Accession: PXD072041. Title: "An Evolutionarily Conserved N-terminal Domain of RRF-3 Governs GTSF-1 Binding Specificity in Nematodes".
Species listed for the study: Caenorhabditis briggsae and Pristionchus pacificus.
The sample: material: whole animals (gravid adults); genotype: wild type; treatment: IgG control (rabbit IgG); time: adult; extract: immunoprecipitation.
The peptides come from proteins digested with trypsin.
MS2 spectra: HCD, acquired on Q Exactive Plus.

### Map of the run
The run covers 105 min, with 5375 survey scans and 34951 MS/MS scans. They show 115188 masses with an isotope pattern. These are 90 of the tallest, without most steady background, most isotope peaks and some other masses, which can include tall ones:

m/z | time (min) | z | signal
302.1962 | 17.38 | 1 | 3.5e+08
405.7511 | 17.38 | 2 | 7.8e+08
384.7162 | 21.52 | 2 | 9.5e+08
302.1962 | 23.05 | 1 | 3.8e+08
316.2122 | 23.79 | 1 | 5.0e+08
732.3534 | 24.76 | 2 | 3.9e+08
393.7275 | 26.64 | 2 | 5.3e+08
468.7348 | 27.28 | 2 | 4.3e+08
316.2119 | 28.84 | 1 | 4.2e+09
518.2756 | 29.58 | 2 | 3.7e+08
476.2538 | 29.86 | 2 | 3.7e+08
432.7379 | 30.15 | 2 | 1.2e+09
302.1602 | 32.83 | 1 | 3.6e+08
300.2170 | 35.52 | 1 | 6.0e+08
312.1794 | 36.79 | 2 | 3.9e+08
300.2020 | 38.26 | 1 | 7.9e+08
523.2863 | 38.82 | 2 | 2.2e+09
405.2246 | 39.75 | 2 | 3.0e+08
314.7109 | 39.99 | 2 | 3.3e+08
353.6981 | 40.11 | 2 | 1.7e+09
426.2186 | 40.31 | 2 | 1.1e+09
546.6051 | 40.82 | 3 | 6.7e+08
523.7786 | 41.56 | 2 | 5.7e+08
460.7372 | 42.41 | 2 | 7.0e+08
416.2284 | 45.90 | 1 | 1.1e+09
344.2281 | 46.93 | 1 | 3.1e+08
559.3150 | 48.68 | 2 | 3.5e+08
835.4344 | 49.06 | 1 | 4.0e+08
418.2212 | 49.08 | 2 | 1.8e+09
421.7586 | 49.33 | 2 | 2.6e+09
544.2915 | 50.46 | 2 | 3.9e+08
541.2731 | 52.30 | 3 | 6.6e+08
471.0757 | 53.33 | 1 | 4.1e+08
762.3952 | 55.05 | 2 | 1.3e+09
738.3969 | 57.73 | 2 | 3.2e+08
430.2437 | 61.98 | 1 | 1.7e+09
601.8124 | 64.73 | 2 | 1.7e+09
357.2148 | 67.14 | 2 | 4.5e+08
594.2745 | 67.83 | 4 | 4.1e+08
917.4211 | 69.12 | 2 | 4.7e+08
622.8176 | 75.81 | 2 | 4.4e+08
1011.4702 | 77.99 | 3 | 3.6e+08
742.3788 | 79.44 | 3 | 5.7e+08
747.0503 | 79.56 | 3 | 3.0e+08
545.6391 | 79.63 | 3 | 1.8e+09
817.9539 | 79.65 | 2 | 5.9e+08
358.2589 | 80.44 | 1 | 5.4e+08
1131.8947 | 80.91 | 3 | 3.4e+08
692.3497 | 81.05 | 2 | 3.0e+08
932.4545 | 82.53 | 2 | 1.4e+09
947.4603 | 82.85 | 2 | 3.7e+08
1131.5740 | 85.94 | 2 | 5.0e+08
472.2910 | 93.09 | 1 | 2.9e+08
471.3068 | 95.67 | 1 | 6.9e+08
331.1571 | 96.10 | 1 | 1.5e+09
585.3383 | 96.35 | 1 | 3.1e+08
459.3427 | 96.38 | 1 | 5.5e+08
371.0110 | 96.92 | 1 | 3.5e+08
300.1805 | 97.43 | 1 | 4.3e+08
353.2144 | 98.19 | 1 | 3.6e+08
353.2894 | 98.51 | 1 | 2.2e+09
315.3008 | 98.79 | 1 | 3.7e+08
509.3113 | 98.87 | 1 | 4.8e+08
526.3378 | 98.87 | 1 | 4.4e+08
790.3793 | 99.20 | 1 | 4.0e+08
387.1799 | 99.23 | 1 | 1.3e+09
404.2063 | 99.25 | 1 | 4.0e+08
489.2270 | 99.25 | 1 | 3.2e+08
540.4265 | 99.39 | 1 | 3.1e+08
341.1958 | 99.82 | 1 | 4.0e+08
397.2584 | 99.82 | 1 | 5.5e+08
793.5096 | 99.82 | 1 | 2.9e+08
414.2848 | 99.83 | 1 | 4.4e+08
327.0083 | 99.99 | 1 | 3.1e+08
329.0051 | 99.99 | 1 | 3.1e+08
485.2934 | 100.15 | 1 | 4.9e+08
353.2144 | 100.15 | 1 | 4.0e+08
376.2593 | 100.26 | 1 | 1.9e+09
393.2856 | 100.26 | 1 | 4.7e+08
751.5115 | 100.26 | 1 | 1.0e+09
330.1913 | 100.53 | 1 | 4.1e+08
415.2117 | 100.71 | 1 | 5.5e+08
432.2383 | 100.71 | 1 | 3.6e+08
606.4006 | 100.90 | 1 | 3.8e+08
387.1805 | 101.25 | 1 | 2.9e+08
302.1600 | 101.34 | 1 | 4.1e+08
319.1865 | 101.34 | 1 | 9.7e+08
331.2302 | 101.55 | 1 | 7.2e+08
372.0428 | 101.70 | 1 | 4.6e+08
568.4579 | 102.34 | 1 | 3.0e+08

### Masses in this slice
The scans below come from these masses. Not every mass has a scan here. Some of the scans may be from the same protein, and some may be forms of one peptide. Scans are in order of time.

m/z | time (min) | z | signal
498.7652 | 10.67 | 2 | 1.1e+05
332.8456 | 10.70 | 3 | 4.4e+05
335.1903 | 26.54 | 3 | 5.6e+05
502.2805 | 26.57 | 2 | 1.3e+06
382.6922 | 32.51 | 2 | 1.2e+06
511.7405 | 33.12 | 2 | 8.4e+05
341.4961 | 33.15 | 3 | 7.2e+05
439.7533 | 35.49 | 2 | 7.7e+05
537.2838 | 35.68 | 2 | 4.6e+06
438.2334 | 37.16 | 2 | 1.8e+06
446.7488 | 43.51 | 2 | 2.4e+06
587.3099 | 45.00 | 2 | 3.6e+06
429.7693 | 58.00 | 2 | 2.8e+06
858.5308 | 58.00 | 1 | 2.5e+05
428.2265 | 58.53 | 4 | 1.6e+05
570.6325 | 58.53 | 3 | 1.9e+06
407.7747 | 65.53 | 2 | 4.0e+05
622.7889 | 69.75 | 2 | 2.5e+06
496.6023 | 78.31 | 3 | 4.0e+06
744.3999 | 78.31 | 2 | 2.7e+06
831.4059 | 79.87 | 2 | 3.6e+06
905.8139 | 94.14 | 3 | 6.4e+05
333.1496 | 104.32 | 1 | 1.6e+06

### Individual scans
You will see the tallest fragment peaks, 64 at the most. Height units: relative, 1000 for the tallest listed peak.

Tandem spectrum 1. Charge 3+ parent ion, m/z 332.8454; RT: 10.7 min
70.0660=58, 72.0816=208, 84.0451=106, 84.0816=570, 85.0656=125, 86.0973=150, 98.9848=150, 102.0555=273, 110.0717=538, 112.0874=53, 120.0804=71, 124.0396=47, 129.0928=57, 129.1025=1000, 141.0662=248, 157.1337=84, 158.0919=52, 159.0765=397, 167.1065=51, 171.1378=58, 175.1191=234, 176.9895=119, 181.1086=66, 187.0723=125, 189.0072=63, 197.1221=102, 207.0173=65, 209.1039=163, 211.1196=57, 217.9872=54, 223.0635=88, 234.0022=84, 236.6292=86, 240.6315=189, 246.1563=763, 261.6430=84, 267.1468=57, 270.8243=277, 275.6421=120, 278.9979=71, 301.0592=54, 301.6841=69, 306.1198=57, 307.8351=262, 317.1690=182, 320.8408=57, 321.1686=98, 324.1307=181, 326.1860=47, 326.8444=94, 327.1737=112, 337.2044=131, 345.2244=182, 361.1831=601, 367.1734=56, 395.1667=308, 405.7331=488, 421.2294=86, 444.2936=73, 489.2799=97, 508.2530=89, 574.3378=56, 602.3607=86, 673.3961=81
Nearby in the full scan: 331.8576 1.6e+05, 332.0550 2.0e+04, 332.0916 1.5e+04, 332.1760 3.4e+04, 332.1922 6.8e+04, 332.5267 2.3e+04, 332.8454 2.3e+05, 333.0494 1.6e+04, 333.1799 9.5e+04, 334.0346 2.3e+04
Annotation: y(1) +R at 175.1191 | y(2) +A at 246.1563 | y(3) +D at 361.1831 | y(4) +K at 489.2799 | y(5) +L at 602.3607 | y(5)++ at 301.6841 | y(6) +A at 673.3961 | y(6)++ at 337.2044 | y(7)++ +H at 405.7331 | y(7)+++ at 270.8243 | b(2) +GE at 187.0723 | b(3) +H at 324.1307 | b(4) +A at 395.1667 | b(5) +L at 508.2530 | y(1)-NH3 at 158.0919 | y(4)-NH3++ at 236.6292 | b(3)-H2O at 306.1198 | a(2) at 159.0765 | a(4) at 367.1734 | precursor-H2O+++ at 326.8444 | precursor-NH3+++ at 327.1737 | internal HA-CO at 181.1086 | internal HA at 209.1039 | imm. E-H2O at 84.0451 | imm. K-NH3 at 84.0816 | imm. L/I at 86.0973 | imm. E at 102.0555 | imm. H at 110.0717 | imm. R-NH3 at 112.0874
Candidate sequences: {"GEHALKDAR": "99%"}
Protein: Keratin, type II cytoskeletal 2 epidermal (KRT2, P35908, Homo sapiens) (or a close relative), a common contaminant

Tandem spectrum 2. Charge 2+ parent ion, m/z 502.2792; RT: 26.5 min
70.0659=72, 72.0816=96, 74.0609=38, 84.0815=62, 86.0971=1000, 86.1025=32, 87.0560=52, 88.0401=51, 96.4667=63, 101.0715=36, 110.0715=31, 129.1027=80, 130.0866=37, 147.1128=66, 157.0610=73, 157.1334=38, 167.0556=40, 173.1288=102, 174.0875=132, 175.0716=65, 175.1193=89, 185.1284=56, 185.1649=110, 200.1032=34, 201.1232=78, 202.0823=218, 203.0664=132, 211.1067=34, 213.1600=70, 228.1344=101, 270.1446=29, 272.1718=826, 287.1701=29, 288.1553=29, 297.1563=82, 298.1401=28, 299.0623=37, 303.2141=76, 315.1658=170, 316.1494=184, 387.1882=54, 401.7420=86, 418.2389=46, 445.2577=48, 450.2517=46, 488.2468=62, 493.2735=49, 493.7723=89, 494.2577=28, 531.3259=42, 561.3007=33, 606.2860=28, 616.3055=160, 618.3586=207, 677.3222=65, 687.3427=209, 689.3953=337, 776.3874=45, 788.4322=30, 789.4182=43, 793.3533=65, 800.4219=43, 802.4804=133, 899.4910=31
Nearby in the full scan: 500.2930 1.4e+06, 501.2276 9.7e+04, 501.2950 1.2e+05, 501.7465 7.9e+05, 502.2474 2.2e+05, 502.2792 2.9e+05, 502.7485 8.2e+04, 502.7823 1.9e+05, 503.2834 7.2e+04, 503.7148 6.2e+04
Annotation: y(1) +K at 147.1128 | y(2) +R at 303.2141 | y(3) +D at 418.2389 | y(4) +I at 531.3259 | y(5) +S at 618.3586 | y(6) +A at 689.3953 | y(7) +L at 802.4804 | y(7)++ at 401.7420 | y(8)++ +S at 445.2577 | b(2) +NS at 202.0823 | b(3) +L at 315.1658 | y(1)-H2O at 129.1027 | y(1)-NH3 at 130.0866 | b(3)-H2O at 297.1563 | b(3)-NH3 at 298.1401 | a(1) at 87.0560 | a(2) at 174.0875 | a(3) at 287.1701 | precursor-H2O++ at 493.2735 | precursor-NH3++ at 493.7723 | internal LA-CO at 157.1334 | internal SL-CO at 173.1288 | internal LA at 185.1284 | internal SL at 201.1232 | imm. K-NH3 at 84.0815 | imm. L/I at 86.0971 | imm. D at 88.0401
Candidate sequences: {"NSLASIDRK": "99%"}
Protein: V-type proton ATPase subunit C (WBGene00272378, A0A454XVT8, Pristionchus pacificus)
Likely interfering peptide: SDLAQTDPR (2+), giving y(1) at 175.1193 | b(2) at 203.0664 | y(2) at 272.1718 | b(3) at 316.1494 | b(4) at 387.1882 | y(4) at 488.2468 | y(5) at 616.3055 | y(6) at 687.3427 | y(7) at 800.4219

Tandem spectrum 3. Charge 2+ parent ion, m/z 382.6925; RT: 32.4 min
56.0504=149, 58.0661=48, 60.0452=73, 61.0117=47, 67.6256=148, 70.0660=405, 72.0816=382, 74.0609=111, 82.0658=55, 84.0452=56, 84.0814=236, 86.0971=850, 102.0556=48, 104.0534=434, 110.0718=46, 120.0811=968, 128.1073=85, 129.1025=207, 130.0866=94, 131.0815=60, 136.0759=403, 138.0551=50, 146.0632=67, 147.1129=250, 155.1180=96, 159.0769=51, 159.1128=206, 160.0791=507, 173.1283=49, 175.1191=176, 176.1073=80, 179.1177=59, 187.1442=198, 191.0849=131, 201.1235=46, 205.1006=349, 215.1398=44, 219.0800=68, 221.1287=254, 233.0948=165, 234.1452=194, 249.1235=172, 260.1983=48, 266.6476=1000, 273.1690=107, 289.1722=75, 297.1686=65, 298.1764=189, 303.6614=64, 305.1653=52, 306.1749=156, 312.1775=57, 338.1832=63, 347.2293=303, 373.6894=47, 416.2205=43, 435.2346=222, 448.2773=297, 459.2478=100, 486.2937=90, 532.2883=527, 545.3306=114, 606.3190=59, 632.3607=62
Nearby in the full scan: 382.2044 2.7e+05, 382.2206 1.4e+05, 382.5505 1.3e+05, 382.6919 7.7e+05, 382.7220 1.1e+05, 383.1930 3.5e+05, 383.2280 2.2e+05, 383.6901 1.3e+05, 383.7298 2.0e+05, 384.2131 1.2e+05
Annotation: -
Candidate sequences: none found

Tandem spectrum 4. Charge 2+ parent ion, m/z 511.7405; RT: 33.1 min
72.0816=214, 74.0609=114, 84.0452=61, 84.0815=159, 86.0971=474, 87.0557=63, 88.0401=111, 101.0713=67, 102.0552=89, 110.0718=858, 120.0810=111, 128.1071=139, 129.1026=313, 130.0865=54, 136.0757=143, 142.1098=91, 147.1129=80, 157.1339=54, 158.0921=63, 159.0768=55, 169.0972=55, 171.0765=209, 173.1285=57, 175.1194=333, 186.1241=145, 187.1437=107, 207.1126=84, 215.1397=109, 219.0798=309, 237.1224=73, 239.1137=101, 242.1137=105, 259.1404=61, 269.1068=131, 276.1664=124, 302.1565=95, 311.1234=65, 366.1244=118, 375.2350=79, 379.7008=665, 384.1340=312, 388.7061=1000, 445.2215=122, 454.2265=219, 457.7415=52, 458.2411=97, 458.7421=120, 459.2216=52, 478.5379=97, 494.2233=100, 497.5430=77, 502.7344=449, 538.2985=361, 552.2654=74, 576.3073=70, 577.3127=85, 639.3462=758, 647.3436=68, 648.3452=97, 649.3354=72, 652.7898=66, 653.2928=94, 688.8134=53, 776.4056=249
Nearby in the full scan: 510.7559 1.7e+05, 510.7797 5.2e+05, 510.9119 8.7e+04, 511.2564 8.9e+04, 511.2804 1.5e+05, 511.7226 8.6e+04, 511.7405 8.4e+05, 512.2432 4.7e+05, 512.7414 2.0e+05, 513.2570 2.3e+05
Annotation: y(1) +R at 175.1194 | y(2) +T at 276.1664 | y(3) +V at 375.2350 | y(4) +Y at 538.2985 | y(5) +T at 639.3462 | y(6) +H at 776.4056 | y(6)++ at 388.7061 | y(7)++ +M at 454.2265 | b(3) +DMH at 384.1340 | y(1)-NH3 at 158.0921 | y(2)-NH3 at 259.1404 | y(6)-H2O++ at 379.7008 | y(7)-H2O++ at 445.2215 | b(3)-H2O at 366.1244 | a(1) at 88.0401 | a(2) at 219.0798 | precursor-H2O++ at 502.7344 | internal HT at 239.1137 | internal MH at 269.1068 | imm. V at 72.0816 | imm. T at 74.0609 | imm. H at 110.0718 | imm. Y at 136.0757
Candidate sequences: {"DMHTYVTR": "99%"}
Protein: V-type proton ATPase subunit C (WBGene00272378, A0A454XVT8, Pristionchus pacificus)

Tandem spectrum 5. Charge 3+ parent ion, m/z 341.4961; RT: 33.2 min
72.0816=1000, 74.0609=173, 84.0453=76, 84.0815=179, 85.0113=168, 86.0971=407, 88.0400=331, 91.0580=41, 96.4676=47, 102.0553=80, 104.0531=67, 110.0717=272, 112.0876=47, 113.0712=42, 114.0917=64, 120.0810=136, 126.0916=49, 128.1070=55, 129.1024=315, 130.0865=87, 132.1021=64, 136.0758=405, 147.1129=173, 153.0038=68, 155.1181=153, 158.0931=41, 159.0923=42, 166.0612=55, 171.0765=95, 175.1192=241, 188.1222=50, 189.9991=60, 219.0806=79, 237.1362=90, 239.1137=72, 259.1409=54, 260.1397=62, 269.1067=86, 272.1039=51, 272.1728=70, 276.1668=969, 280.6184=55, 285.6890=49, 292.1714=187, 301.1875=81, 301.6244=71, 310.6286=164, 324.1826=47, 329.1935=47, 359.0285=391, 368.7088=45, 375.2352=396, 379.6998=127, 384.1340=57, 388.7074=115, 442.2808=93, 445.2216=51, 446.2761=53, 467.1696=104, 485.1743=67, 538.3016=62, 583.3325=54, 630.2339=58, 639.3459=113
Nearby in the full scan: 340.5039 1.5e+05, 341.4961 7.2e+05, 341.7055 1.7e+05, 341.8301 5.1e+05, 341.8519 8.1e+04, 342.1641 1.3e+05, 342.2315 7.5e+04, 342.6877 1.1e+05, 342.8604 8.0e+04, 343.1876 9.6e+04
Same neutral mass as scan 4, at another charge and at about the same time. Recurring here: scan 4's b(3), y(1), y(2), y(3), y(4), y(5) and y(6)++.
Annotation: y(1) +R at 175.1192 | y(2) +T at 276.1668 | y(3) +V at 375.2352 | y(3)++ at 188.1222 | y(4) +Y at 538.3016 | y(5) +T at 639.3459 | y(6)++ +H at 388.7074 | b(3) +DMH at 384.1340 | y(1)-NH3 at 158.0931 | y(2)-NH3 at 259.1409 | y(6)-H2O++ at 379.6998 | y(7)-H2O++ at 445.2216 | b(4)-H2O at 467.1696 | b(5)-H2O at 630.2339 | a(1) at 88.0400 | a(2) at 219.0806 | internal HT at 239.1137 | internal MH at 269.1067 | imm. V at 72.0816 | imm. T at 74.0609 | imm. M at 104.0531 | imm. H at 110.0717 | imm. R-NH3 at 112.0876 | imm. Y at 136.0758
Candidate sequences: {"DMHTYVTR": "99%"}
Protein: V-type proton ATPase subunit C (WBGene00272378, A0A454XVT8, Pristionchus pacificus)

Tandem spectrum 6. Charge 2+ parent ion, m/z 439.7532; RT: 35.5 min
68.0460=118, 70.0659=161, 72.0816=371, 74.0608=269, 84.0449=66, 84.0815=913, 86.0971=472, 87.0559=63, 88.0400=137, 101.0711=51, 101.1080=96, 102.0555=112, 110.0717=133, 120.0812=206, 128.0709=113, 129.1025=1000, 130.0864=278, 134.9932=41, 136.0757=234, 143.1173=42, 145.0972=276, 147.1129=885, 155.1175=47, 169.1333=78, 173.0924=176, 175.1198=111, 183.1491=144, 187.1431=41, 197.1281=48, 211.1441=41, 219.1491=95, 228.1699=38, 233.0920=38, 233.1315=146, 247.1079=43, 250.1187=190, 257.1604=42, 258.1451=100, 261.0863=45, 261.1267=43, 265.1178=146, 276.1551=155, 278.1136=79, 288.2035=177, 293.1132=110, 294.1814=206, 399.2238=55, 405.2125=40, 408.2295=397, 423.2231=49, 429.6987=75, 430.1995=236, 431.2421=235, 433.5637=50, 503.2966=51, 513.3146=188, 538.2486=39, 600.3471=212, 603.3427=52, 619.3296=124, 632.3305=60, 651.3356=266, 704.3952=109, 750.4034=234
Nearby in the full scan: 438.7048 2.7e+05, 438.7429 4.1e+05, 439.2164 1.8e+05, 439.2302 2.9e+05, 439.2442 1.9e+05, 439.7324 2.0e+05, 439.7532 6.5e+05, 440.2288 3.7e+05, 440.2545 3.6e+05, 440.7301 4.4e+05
Annotation: y(1) +K at 147.1129 | y(2) +F at 294.1814 | y(3) +E at 423.2231 | y(4) +D at 538.2486 | y(5) +I at 651.3356 | y(6) +V at 750.4034 | b(2) +KV at 228.1699 | y(1)-H2O at 129.1025 | y(1)-NH3 at 130.0864 | y(3)-H2O at 405.2125 | b(2)-NH3 at 211.1441 | a(1) at 101.1080 | precursor-NH3++ at 431.2421 | imm. V at 72.0816 | imm. E-H2O at 84.0449 | imm. K-NH3 at 84.0815 | imm. L/I at 86.0971 | imm. D at 88.0400 | imm. E at 102.0555 | imm. F at 120.0812
Candidate sequences: {"KVIDEFK": "99%"}
Protein: V-type proton ATPase subunit C (WBGene00272378, A0A454XVT8, Pristionchus pacificus)

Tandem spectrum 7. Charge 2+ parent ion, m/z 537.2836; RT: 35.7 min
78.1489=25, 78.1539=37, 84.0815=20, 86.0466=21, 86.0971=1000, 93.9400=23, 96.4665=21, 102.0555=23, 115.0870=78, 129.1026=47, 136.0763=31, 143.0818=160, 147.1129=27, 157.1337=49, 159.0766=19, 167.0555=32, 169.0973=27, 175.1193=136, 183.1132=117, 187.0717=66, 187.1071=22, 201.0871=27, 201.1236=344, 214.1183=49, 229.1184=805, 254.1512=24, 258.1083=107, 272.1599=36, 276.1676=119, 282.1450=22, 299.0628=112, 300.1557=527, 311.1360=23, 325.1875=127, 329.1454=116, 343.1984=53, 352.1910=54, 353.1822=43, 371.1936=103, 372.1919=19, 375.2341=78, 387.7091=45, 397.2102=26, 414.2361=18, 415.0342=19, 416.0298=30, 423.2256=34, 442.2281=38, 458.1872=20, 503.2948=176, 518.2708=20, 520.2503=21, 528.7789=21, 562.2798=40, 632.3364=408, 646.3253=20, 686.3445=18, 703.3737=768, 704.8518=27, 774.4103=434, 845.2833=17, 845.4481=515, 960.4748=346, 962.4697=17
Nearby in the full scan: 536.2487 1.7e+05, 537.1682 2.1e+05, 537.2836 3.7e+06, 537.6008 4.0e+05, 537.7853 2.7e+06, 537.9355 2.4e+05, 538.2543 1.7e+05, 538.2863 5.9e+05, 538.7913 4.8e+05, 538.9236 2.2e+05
Annotation: y(1) +R at 175.1193 | y(2) +T at 276.1676 | y(3) +V at 375.2341 | y(4) +Q at 503.2948 | y(5) +E at 632.3364 | y(6) +A at 703.3737 | y(6)++ at 352.1910 | y(7) +A at 774.4103 | y(7)++ at 387.7091 | y(8) +A at 845.4481 | y(8)++ at 423.2256 | y(9) +D at 960.4748 | b(2) +LD at 229.1184 | b(3) +A at 300.1557 | b(4) +A at 371.1936 | b(5) +A at 442.2281 | y(6)-NH3 at 686.3445 | b(3)-H2O at 282.1450 | b(4)-H2O at 353.1822 | a(2) at 201.1236 | a(3) at 272.1599 | a(4) at 343.1984 | a(5) at 414.2361 | internal AA-CO at 115.0870 | internal AA at 143.0818 | internal DA-CO at 159.0766 | internal DA at 187.0717 | internal AE at 201.0871 | internal AAA at 214.1183 | internal EQ at 258.1083 | internal AEQ-H2O at 311.1360 | internal AEQ at 329.1454 | imm. L/I at 86.0971 | imm. E at 102.0555
Candidate sequences: {"LDAAAEQVTR": "99%"}
Protein: V-type proton ATPase subunit C (WBGene00272378, A0A454XVT8, Pristionchus pacificus)

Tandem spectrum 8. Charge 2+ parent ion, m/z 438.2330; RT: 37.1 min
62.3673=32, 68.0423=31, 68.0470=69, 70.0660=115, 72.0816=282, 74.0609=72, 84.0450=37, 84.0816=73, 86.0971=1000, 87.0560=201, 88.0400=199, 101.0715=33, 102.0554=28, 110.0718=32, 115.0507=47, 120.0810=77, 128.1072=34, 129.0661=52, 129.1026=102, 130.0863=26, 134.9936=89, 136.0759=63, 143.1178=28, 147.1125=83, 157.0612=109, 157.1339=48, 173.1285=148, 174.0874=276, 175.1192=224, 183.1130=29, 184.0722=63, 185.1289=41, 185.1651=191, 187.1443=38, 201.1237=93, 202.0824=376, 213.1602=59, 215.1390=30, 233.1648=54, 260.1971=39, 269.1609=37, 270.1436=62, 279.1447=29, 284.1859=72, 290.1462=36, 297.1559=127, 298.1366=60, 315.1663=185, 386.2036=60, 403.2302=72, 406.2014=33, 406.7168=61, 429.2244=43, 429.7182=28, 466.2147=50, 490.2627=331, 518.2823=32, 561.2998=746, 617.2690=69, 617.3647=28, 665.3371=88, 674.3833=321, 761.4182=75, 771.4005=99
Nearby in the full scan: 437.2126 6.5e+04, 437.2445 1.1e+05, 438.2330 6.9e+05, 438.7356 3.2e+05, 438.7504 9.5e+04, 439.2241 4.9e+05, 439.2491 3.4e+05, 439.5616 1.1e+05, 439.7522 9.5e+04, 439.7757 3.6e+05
Against scan 2, the neutral mass is about 128.09 Da lighter. The peaks in common include scan 2's b(2) and b(3). Moved by the same mass: that scan's y(2) to 175.1192 (y(1) here), y(3) to 290.1462 (y(2) here), y(4) to 403.2302 (y(3) here), y(5) to 490.2627 (y(4) here), y(6) to 561.2998 (y(5) here).
Annotation: y(1) +R at 175.1192 | y(2) +D at 290.1462 | y(3) +I at 403.2302 | y(4) +S at 490.2627 | y(5) +A at 561.2998 | y(6) +L at 674.3833 | y(7) +S at 761.4182 | b(2) +NS at 202.0824 | b(3) +L at 315.1663 | b(4) +A at 386.2036 | b(2)-H2O at 184.0722 | b(3)-H2O at 297.1559 | b(3)-NH3 at 298.1366 | a(1) at 87.0560 | a(2) at 174.0874 | precursor-H2O++ at 429.2244 | precursor-NH3++ at 429.7182 | internal LA-CO at 157.1339 | internal SL-CO at 173.1285 | internal SL-H2O at 183.1130 | internal LA at 185.1289 | internal SL at 201.1237 | imm. L/I at 86.0971 | imm. D at 88.0400
Candidate sequences: {"NSLASIDR": "99%"}
Protein: V-type proton ATPase subunit C (WBGene00272378, A0A454XVT8, Pristionchus pacificus)

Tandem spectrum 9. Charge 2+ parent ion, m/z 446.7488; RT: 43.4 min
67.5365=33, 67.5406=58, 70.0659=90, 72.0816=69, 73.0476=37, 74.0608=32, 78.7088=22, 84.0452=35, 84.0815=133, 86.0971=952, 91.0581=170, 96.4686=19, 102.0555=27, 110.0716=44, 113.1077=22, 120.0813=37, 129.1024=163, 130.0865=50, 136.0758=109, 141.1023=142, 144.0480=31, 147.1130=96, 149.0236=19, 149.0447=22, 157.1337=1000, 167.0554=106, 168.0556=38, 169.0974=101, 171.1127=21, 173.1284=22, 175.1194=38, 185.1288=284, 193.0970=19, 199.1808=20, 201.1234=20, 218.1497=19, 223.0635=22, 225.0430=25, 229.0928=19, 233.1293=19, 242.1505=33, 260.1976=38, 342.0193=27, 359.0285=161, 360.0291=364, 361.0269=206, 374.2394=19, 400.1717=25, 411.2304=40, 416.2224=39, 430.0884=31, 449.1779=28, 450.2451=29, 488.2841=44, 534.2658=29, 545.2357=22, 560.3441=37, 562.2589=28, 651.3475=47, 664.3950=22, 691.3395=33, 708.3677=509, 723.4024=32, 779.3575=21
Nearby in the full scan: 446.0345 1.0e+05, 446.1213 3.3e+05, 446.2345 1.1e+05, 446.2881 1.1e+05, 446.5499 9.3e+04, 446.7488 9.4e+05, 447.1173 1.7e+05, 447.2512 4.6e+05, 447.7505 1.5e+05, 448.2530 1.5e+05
Annotation: y(1) +K at 147.1130 | y(2) +L at 260.1976 | y(3) +N at 374.2394 | y(4) +N at 488.2841 | y(5) +Y at 651.3475 | y(6) +G at 708.3677 | y(7)++ +L at 411.2304 | b(2) +AL at 185.1288 | b(3) +G at 242.1505 | y(1)-H2O at 129.1024 | y(1)-NH3 at 130.0865 | y(6)-NH3 at 691.3395 | a(2) at 157.1337 | internal LG at 171.1127 | internal NN at 229.0928 | internal GYNN at 449.1779 | imm. K-NH3 at 84.0815 | imm. L/I at 86.0971 | imm. Y at 136.0758
Candidate sequences: {"ALGYNNLK": "99%"}
Protein: V-type proton ATPase subunit C (WBGene00272378, A0A454XVT8, Pristionchus pacificus)

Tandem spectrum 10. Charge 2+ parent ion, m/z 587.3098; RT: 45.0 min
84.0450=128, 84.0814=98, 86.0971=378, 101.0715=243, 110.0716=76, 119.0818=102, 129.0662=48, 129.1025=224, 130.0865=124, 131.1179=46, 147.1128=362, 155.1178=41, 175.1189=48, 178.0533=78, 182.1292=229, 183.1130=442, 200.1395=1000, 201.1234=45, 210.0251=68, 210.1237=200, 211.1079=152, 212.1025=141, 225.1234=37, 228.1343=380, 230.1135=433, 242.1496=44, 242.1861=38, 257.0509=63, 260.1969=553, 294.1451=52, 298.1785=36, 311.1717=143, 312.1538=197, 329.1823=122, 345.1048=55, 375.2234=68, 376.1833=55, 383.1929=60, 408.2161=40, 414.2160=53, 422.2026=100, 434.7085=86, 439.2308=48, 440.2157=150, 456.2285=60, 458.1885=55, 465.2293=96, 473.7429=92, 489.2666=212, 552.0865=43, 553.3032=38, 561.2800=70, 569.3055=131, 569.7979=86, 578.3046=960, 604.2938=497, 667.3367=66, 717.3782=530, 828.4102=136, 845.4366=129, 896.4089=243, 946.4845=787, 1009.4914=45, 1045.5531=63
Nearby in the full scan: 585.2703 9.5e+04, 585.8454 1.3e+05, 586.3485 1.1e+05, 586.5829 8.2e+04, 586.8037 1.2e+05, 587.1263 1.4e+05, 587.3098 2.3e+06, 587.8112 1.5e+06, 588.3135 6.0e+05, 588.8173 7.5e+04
Annotation: y(1) +K at 147.1128 | y(2) +L at 260.1969 | y(3) +D at 375.2234 | y(4) +N at 489.2666 | y(5) +D at 604.2938 | y(6) +I at 717.3782 | y(7) +Q at 845.4366 | y(8) +T at 946.4845 | y(8)++ at 473.7429 | y(9) +V at 1045.5531 | b(2) +QV at 228.1343 | b(3) +T at 329.1823 | y(1)-H2O at 129.1025 | y(1)-NH3 at 130.0865 | y(2)-H2O at 242.1861 | y(7)-NH3 at 828.4102 | y(7)-H2O++ at 414.2160 | y(8)-NH3++ at 465.2293 | b(2)-H2O at 210.1237 | b(2)-NH3 at 211.1079 | b(3)-H2O at 311.1717 | b(3)-NH3 at 312.1538 | b(4)-H2O at 439.2308 | b(4)-NH3 at 440.2157 | b(5)-NH3 at 553.3032 | b(6)-H2O at 667.3367 | b(8)-H2O at 896.4089 | b(9)-H2O at 1009.4914 | a(1) at 101.0715 | a(2) at 200.1395 | precursor-H2O++ at 578.3046 | internal VT-H2O at 183.1130 | internal VT at 201.1234 | internal TQ-H2O at 212.1025 | internal TQ at 230.1135 | internal QI at 242.1496 | internal DND at 345.1048 | internal IDND at 458.1885 | imm. Q-NH3 at 84.0450 | imm. K-NH3 at 84.0814 | imm. L/I at 86.0971
Candidate sequences: {"QVTQIDNDLK": "99%"}
Protein: V-type proton ATPase subunit C (WBGene00272378, A0A454XVT8, Pristionchus pacificus)

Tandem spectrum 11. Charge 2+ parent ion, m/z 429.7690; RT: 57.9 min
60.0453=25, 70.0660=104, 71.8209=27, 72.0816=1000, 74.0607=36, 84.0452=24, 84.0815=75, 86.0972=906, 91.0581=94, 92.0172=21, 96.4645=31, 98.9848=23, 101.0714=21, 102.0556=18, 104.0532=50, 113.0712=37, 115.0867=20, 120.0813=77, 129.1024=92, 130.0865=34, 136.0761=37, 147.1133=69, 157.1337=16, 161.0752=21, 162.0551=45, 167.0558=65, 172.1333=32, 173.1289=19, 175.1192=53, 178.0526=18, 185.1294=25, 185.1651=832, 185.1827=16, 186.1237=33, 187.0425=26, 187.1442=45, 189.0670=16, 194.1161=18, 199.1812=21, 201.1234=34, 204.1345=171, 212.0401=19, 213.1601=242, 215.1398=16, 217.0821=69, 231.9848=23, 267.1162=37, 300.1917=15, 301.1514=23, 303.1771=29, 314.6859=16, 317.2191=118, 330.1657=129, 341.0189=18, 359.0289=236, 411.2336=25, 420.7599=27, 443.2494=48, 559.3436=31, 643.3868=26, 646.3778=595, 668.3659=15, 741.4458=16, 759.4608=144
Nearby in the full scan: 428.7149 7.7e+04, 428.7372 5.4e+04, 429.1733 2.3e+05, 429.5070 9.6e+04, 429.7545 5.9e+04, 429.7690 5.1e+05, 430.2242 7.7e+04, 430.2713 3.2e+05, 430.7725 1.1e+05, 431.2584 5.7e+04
Annotation: y(1) +K at 147.1133 | y(2) +G at 204.1345 | y(3) +I at 317.2191 | y(5) +EI at 559.3436 | y(6) +S at 646.3778 | y(7) +L at 759.4608 | b(2) +VL at 213.1601 | b(3) +S at 300.1917 | y(1)-H2O at 129.1024 | y(1)-NH3 at 130.0865 | y(2)-H2O at 186.1237 | y(6)-H2O++ at 314.6859 | y(7)-H2O at 741.4458 | a(2) at 185.1651 | precursor-H2O++ at 420.7599 | internal LS-CO at 173.1289 | internal LS at 201.1234 | internal SE at 217.0821 | internal LSE at 330.1657 | internal LSEI at 443.2494 | imm. S at 60.0453 | imm. V at 72.0816 | imm. E-H2O at 84.0452 | imm. K-NH3 at 84.0815 | imm. L/I at 86.0972 | imm. E at 102.0556
Candidate sequences: {"VLSEIIGK": "99%"}
Protein: V-type proton ATPase subunit C (WBGene00272378, A0A454XVT8, Pristionchus pacificus)

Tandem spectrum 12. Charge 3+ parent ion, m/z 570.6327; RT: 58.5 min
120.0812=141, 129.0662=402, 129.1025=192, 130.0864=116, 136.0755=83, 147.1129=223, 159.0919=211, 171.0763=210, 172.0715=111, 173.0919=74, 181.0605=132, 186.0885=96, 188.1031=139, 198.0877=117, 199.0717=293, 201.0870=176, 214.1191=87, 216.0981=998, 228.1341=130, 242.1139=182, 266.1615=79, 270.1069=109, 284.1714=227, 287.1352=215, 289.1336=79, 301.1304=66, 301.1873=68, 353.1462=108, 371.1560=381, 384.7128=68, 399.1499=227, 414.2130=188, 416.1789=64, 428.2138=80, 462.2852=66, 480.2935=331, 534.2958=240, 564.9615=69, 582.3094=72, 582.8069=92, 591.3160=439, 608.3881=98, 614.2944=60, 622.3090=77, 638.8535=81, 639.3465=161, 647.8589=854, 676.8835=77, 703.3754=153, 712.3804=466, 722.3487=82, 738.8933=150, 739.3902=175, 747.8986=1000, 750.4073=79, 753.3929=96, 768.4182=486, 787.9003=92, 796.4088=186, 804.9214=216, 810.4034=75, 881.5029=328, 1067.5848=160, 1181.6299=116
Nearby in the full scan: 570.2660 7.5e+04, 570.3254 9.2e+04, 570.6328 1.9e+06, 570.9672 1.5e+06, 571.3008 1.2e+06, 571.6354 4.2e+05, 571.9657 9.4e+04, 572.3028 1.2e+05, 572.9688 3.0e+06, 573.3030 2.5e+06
Annotation: y(1) +K at 147.1129 | y(2) +H at 284.1714 | y(4) +PV at 480.2935 | y(5) +K at 608.3881 | y(6) +C[+57.0215] at 768.4182 | y(6)++ at 384.7128 | y(7) +I at 881.5029 | y(8) +W at 1067.5848 | y(8)++ at 534.2958 | y(9) +N at 1181.6299 | y(9)++ at 591.3160 | y(10)++ +L at 647.8589 | y(11)++ +E at 712.3804 | y(12)++ +A at 747.8986 | y(13)++ +N at 804.9214 | b(2) +TN at 216.0981 | b(3) +A at 287.1352 | b(4) +E at 416.1789 | y(1)-H2O at 129.1025 | y(1)-NH3 at 130.0864 | y(2)-H2O at 266.1615 | y(4)-H2O at 462.2852 | y(9)-NH3++ at 582.8069 | y(10)-NH3++ at 639.3465 | y(11)-H2O++ at 703.3754 | y(12)-H2O++ at 738.8933 | y(12)-NH3++ at 739.3902 | y(13)-NH3++ at 796.4088 | b(2)-H2O at 198.0877 | b(2)-NH3 at 199.0717 | b(3)-NH3 at 270.1069 | b(4)-NH3 at 399.1499 | a(2) at 188.1031 | precursor-NH3+++ at 564.9615 | internal AE-CO at 173.0919 | internal NA at 186.0885 | internal AE at 201.0870 | internal LN at 228.1341 | internal C[+57.0215]K at 289.1336 | internal NW at 301.1304 | internal LNW at 414.2130 | internal NAEL at 428.2138 | imm. W at 159.0919
Candidate sequences: {"TNAELNWIC[+57.0215]KPVHK": "99%"}
Protein: Ribosomal protein L15 (WBGene00281251, A0A2A6BHD5, Pristionchus pacificus)

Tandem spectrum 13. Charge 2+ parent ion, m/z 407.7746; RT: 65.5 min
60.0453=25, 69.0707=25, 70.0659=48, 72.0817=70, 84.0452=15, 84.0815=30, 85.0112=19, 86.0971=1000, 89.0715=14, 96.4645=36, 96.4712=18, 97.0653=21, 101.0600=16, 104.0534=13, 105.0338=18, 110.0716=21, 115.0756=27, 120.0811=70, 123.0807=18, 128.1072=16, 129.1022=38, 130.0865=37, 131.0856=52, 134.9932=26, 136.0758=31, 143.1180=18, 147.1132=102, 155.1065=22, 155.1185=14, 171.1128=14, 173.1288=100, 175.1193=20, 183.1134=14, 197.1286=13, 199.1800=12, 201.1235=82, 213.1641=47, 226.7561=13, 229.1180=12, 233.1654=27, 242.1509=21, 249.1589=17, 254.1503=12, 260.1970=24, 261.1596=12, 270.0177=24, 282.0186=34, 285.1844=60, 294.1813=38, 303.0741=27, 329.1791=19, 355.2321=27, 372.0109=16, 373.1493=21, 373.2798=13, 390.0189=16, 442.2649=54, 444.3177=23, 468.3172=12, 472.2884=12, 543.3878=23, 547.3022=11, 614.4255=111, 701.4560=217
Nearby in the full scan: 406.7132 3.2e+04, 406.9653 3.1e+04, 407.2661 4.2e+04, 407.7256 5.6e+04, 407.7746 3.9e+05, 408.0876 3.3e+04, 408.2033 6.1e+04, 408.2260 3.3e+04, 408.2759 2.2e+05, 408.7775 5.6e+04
Annotation: y(1) +K at 147.1132 | y(2) +I at 260.1970 | y(3) +L at 373.2798 | y(4) +A at 444.3177 | y(5) +V at 543.3878 | y(6) +A at 614.4255 | y(7) +S at 701.4560 | b(2) +IS at 201.1235 | b(5) +AVA at 442.2649 | y(1)-H2O at 129.1022 | y(1)-NH3 at 130.0865 | b(2)-H2O at 183.1134 | b(3)-H2O at 254.1503 | a(2) at 173.1288 | internal AV-CO at 143.1180 | internal AV at 171.1128 | internal AVA at 242.1509 | internal AVAL at 355.2321 | imm. S at 60.0453 | imm. V at 72.0817 | imm. K-NH3 at 84.0815 | imm. L/I at 86.0971
Candidate sequences: {"ISAVALIK": "99%"}
Protein: Csn-5 (WBGene00281192, A0A2A6BHW9, Pristionchus pacificus)

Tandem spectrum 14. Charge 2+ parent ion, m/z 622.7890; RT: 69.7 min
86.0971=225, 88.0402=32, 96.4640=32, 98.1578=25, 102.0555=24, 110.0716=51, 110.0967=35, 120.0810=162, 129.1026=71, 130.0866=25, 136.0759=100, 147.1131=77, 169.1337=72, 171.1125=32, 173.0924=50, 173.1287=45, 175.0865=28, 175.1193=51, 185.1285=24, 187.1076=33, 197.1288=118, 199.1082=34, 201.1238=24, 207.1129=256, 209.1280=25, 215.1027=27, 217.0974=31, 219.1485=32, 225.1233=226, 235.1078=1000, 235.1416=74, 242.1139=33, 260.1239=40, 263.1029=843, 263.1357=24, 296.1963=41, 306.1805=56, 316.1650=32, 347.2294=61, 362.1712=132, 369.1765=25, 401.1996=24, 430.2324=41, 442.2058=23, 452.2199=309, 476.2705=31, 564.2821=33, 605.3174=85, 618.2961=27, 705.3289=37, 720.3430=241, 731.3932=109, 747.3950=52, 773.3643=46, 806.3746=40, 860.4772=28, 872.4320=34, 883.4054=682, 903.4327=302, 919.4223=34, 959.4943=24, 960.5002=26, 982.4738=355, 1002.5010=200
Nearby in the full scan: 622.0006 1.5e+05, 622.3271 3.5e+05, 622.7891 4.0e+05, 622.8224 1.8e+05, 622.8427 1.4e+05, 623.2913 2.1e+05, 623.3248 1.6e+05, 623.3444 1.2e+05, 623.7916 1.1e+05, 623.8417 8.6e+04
Annotation: y(1) +K at 147.1131 | y(3) +SL at 347.2294 | y(4) +E at 476.2705 | y(5) +E at 605.3174 | y(6) +D at 720.3430 | y(7) +Y at 883.4054 | y(7)++ at 442.2058 | y(8) +V at 982.4738 | b(2) +DF at 263.1029 | b(3) +V at 362.1712 | y(1)-H2O at 129.1026 | y(1)-NH3 at 130.0866 | a(1) at 88.0402 | a(2) at 235.1078 | internal SL-CO at 173.1287 | internal SL at 201.1238 | imm. L/I at 86.0971 | imm. E at 102.0555 | imm. F at 120.0810 | imm. Y at 136.0759
Candidate sequences: {"DFVYDEESLK": "99%"}
Protein: V-type proton ATPase subunit C (WBGene00272378, A0A454XVT8, Pristionchus pacificus)

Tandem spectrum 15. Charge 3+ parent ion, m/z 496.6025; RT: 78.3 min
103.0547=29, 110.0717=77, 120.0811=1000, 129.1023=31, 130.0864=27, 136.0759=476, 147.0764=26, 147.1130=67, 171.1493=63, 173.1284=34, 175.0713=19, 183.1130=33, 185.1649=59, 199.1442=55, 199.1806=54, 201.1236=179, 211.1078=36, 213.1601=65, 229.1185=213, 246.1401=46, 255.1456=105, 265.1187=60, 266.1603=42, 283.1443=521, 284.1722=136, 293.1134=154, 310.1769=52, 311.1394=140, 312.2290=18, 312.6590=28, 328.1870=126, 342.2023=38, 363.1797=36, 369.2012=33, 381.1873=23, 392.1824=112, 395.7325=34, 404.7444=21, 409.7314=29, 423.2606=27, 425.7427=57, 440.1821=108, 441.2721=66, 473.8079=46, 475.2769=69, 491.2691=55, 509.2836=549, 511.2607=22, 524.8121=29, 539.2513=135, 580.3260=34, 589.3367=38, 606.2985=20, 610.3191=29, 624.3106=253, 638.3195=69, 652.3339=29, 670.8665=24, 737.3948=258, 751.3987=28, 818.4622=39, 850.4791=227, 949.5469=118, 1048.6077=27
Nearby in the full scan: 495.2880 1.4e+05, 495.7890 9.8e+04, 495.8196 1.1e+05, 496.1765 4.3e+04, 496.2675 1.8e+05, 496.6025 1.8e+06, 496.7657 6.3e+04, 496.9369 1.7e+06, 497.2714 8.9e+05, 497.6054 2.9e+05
Annotation: y(1) +K at 147.1130 | y(2) +H at 284.1722 | y(4) +PQ at 509.2836 | y(4)++ at 255.1456 | y(5) +D at 624.3106 | y(5)++ at 312.6590 | y(6) +I at 737.3948 | y(6)++ at 369.2012 | y(7) +L at 850.4791 | y(7)++ at 425.7427 | y(8) +V at 949.5469 | y(8)++ at 475.2769 | y(9) +V at 1048.6077 | y(9)++ at 524.8121 | y(10)++ +E at 589.3367 | y(11)++ +Y at 670.8665 | b(2) +FY at 311.1394 | b(3) +E at 440.1821 | b(4) +V at 539.2513 | b(5) +V at 638.3195 | b(6) +L at 751.3987 | y(1)-H2O at 129.1023 | y(1)-NH3 at 130.0864 | y(2)-H2O at 266.1603 | y(5)-H2O at 606.2985 | y(10)-H2O++ at 580.3260 | a(2) at 283.1443 | internal VV-CO at 171.1493 | internal VL-CO at 185.1649 | internal VV at 199.1442 | internal EV-CO at 201.1236 | internal EV-H2O at 211.1078 | internal VL at 213.1601 | internal EV at 229.1185 | internal YE-CO at 265.1187 | internal YE at 293.1134 | internal EVV-H2O at 310.1769 | internal VVL at 312.2290 | internal EVV at 328.1870 | internal LID at 342.2023 | internal PQH at 363.1797 | internal YEV at 392.1824 | internal EVVL at 441.2721 | imm. H at 110.0717 | imm. F at 120.0811 | imm. Y at 136.0759
Candidate sequences: {"FYEVVLIDPQHK": "99%"}
Protein: Ribosomal protein L15 (WBGene00281251, A0A2A6BHD5, Pristionchus pacificus)

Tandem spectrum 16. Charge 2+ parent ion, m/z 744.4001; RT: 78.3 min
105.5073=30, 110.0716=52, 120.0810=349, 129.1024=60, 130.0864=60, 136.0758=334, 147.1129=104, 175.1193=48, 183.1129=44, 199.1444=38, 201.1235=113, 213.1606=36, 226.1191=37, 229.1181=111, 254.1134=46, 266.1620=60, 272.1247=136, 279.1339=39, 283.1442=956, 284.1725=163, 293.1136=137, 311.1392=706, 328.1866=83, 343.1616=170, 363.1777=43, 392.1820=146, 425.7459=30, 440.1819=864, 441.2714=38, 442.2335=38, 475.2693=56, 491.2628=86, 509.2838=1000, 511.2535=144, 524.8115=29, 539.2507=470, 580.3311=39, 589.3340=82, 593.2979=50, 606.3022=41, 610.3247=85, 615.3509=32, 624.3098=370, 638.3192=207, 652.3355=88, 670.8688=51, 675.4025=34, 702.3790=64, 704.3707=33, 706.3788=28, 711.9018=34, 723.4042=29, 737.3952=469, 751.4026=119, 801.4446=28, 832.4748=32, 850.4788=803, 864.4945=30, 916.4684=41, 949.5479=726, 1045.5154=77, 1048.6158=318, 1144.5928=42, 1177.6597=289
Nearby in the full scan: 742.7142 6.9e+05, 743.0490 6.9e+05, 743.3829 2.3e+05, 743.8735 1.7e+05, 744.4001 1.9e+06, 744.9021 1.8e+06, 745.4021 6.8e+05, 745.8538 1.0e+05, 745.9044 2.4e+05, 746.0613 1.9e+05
The same neutral mass as scan 15, at another charge and at about the same time. The peaks in common include scan 15's y(6), y(7), y(7)++, y(8), y(9), y(9)++, y(10)++ and y(11)++.
Annotation: y(1) +K at 147.1129 | y(2) +H at 284.1725 | y(4) +PQ at 509.2838 | y(5) +D at 624.3098 | y(6) +I at 737.3952 | y(7) +L at 850.4788 | y(7)++ at 425.7459 | y(8) +V at 949.5479 | y(9) +V at 1048.6158 | y(9)++ at 524.8115 | y(10) +E at 1177.6597 | y(10)++ at 589.3340 | y(11)++ +Y at 670.8688 | b(2) +FY at 311.1392 | b(3) +E at 440.1819 | b(4) +V at 539.2507 | b(5) +V at 638.3192 | b(6) +L at 751.4026 | b(7) +I at 864.4945 | y(1)-H2O at 129.1024 | y(1)-NH3 at 130.0864 | y(2)-H2O at 266.1620 | y(5)-H2O at 606.3022 | y(7)-H2O at 832.4748 | y(10)-H2O++ at 580.3311 | a(2) at 283.1442 | a(4) at 511.2535 | a(5) at 610.3247 | a(6) at 723.4042 | internal VV at 199.1444 | internal EV-CO at 201.1235 | internal VL at 213.1606 | internal PQ at 226.1191 | internal EV at 229.1181 | internal YE at 293.1136 | internal EVV at 328.1866 | internal PQH at 363.1777 | internal YEV at 392.1820 | internal EVVL at 441.2714 | imm. H at 110.0716 | imm. F at 120.0810 | imm. Y at 136.0758
Candidate sequences: {"FYEVVLIDPQHK": "99%"}
Protein: Ribosomal protein L15 (WBGene00281251, A0A2A6BHD5, Pristionchus pacificus)

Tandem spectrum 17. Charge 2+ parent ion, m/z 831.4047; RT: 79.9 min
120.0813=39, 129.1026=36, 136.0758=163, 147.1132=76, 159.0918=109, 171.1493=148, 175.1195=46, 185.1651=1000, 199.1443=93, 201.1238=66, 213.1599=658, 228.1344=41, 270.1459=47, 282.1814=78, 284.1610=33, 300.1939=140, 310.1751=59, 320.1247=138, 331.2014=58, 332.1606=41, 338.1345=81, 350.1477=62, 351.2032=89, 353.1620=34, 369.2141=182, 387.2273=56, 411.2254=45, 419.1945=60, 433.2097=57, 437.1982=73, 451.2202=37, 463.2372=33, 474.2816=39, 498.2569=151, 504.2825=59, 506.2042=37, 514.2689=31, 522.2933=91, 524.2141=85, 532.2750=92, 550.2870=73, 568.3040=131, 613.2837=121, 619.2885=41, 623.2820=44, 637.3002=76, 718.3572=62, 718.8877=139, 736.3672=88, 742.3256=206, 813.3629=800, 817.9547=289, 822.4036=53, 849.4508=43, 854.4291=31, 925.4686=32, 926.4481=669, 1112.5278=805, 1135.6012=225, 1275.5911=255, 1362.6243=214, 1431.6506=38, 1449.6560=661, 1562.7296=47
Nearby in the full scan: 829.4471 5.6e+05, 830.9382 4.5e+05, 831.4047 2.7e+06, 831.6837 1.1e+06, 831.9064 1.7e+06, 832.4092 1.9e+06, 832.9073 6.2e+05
Annotation: y(1) +K at 147.1132 | y(2) +Y at 310.1751 | y(3) +T at 411.2254 | y(4) +S at 498.2569 | y(5) +D at 613.2837 | y(6) +E at 742.3256 | y(7) +A at 813.3629 | y(8) +I at 926.4481 | y(9) +W at 1112.5278 | y(10) +Y at 1275.5911 | y(11) +S at 1362.6243 | y(12) +S at 1449.6560 | y(13) +L at 1562.7296 | b(2) +VL at 213.1599 | b(3) +S at 300.1939 | b(4) +S at 387.2273 | b(5) +Y at 550.2870 | b(6) +W at 736.3672 | b(7) +I at 849.4508 | y(1)-H2O at 129.1026 | y(12)-H2O at 1431.6506 | b(3)-H2O at 282.1814 | b(4)-H2O at 369.2141 | b(5)-H2O at 532.2750 | b(6)-H2O at 718.3572 | a(2) at 185.1651 | a(5) at 522.2933 | precursor-H2O++ at 822.4036 | internal LS at 201.1238 | internal SSY-H2O at 320.1247 | internal SSY at 338.1345 | internal YW at 350.1477 | internal LSSY at 451.2202 | internal YWI at 463.2372 | internal SSYW at 524.2141 | imm. Y at 136.0758 | imm. W at 159.0918
Candidate sequences: {"VLSSYWIAEDSTYK": "99%"}
Protein: Ribosomal protein L15 (WBGene00281251, A0A2A6BHD5, Pristionchus pacificus)

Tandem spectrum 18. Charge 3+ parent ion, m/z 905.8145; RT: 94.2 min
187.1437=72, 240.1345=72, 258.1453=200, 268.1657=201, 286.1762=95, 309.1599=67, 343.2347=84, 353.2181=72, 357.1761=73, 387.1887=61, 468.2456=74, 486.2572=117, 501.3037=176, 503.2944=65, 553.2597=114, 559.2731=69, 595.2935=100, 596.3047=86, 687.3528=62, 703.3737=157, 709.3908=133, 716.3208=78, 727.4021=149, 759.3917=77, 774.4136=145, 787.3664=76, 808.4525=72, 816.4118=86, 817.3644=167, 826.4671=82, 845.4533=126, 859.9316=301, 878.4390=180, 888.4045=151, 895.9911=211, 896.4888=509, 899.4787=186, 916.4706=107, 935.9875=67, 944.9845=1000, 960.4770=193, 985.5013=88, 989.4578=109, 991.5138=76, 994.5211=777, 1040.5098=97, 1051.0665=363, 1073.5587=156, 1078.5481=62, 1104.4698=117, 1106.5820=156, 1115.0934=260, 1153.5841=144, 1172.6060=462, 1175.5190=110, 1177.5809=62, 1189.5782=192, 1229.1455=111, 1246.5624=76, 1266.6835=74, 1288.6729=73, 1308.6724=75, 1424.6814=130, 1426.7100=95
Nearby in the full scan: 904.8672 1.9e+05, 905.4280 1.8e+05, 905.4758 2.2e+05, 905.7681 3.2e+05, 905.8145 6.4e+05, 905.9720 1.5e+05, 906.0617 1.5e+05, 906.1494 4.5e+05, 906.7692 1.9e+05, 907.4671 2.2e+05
Annotation: y(4) at 503.2944 | y(6) +AE at 703.3737 | y(7) +A at 774.4136 | y(8) +A at 845.4533 | y(9) +D at 960.4770 | y(10) +L at 1073.5587 | y(15)++ at 816.4118 | y(16)++ +S at 859.9316 | y(17)++ +L at 916.4706 | y(18)++ +G at 944.9845 | y(19)++ +V at 994.5211 | y(20)++ +L at 1051.0665 | y(21)++ +Q at 1115.0934 | y(22)++ +D at 1172.6060 | y(23)++ +L at 1229.1455 | b(3) +VGT at 258.1453 | b(5) +LD at 486.2572 | b(7) +QL at 727.4021 | b(8) +V at 826.4671 | b(22)++ at 1106.5820 | y(18)-H2O++ at 935.9875 | b(3)-H2O at 240.1345 | b(4)-H2O at 353.2181 | b(5)-H2O at 468.2456 | b(6)-H2O at 596.3047 | b(7)-H2O at 709.3908 | b(8)-H2O at 808.4525 | precursor-H2O+++ at 899.4787 | internal LDQ at 357.1761 | internal GTLD at 387.1887
Candidate sequences: {"VGTLDQLVGLSDDLSKLDAAAEQVTR at M+1": "99%"}
Protein: V-type proton ATPase subunit C (WBGene00272378, A0A454XVT8, Pristionchus pacificus)

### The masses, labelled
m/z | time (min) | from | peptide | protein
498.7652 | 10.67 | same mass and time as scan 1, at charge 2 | GEHALKDAR | KRT2 of Homo sapiens (or a close relative), a contaminant
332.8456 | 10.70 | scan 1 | GEHALKDAR | KRT2 of Homo sapiens (or a close relative), a contaminant
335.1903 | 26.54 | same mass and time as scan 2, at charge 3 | NSLASIDRK | V-type proton ATPase subunit C (A0A454XVT8)
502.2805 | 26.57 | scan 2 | NSLASIDRK | V-type proton ATPase subunit C (A0A454XVT8)
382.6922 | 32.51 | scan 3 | not assigned | -
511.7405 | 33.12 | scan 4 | DMHTYVTR | V-type proton ATPase subunit C (A0A454XVT8)
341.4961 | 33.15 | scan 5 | DMHTYVTR | V-type proton ATPase subunit C (A0A454XVT8)
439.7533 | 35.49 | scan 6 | KVIDEFK | V-type proton ATPase subunit C (A0A454XVT8)
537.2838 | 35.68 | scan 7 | LDAAAEQVTR | V-type proton ATPase subunit C (A0A454XVT8)
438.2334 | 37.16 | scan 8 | NSLASIDR | V-type proton ATPase subunit C (A0A454XVT8)
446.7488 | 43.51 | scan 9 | ALGYNNLK | V-type proton ATPase subunit C (A0A454XVT8)
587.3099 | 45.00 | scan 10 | QVTQIDNDLK | V-type proton ATPase subunit C (A0A454XVT8)
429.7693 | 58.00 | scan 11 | VLSEIIGK | V-type proton ATPase subunit C (A0A454XVT8)
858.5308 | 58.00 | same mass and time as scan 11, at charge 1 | VLSEIIGK | V-type proton ATPase subunit C (A0A454XVT8)
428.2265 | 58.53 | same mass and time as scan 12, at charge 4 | TNAELNWIC[+57.0215]KPVHK | Ribosomal protein L15 (A0A2A6BHD5)
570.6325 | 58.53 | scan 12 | TNAELNWIC[+57.0215]KPVHK | Ribosomal protein L15 (A0A2A6BHD5)
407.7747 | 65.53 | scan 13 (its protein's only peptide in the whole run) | ISAVALIK | Csn-5 (A0A2A6BHW9) (rests on one peptide)
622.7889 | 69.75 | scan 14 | DFVYDEESLK | V-type proton ATPase subunit C (A0A454XVT8)
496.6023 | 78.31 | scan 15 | FYEVVLIDPQHK | Ribosomal protein L15 (A0A2A6BHD5)
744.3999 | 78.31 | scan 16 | FYEVVLIDPQHK | Ribosomal protein L15 (A0A2A6BHD5)
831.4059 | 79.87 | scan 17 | VLSSYWIAEDSTYK | Ribosomal protein L15 (A0A2A6BHD5)
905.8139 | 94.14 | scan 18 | VGTLDQLVGLSDDLSKLDAAAEQVTR at M+1 | V-type proton ATPase subunit C (A0A454XVT8)
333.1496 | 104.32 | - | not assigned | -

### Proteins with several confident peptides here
- Scans 2, 4, 5, 6, 7, 8, 9, 10, 11, 14 and 18: 10 peptides of V-type proton ATPase subunit C (WBGene00272378, A0A454XVT8, Pristionchus pacificus). These scans cover residues 44-69, 96-103, 119-136, 139-155, 231-237 and 249-258 of its 383 residues.
- Scans 12, 15, 16 and 17: 3 peptides of Ribosomal protein L15 (WBGene00281251, A0A2A6BHD5, Pristionchus pacificus). These scans cover residues 115-140 and 144-157 of its 204 residues.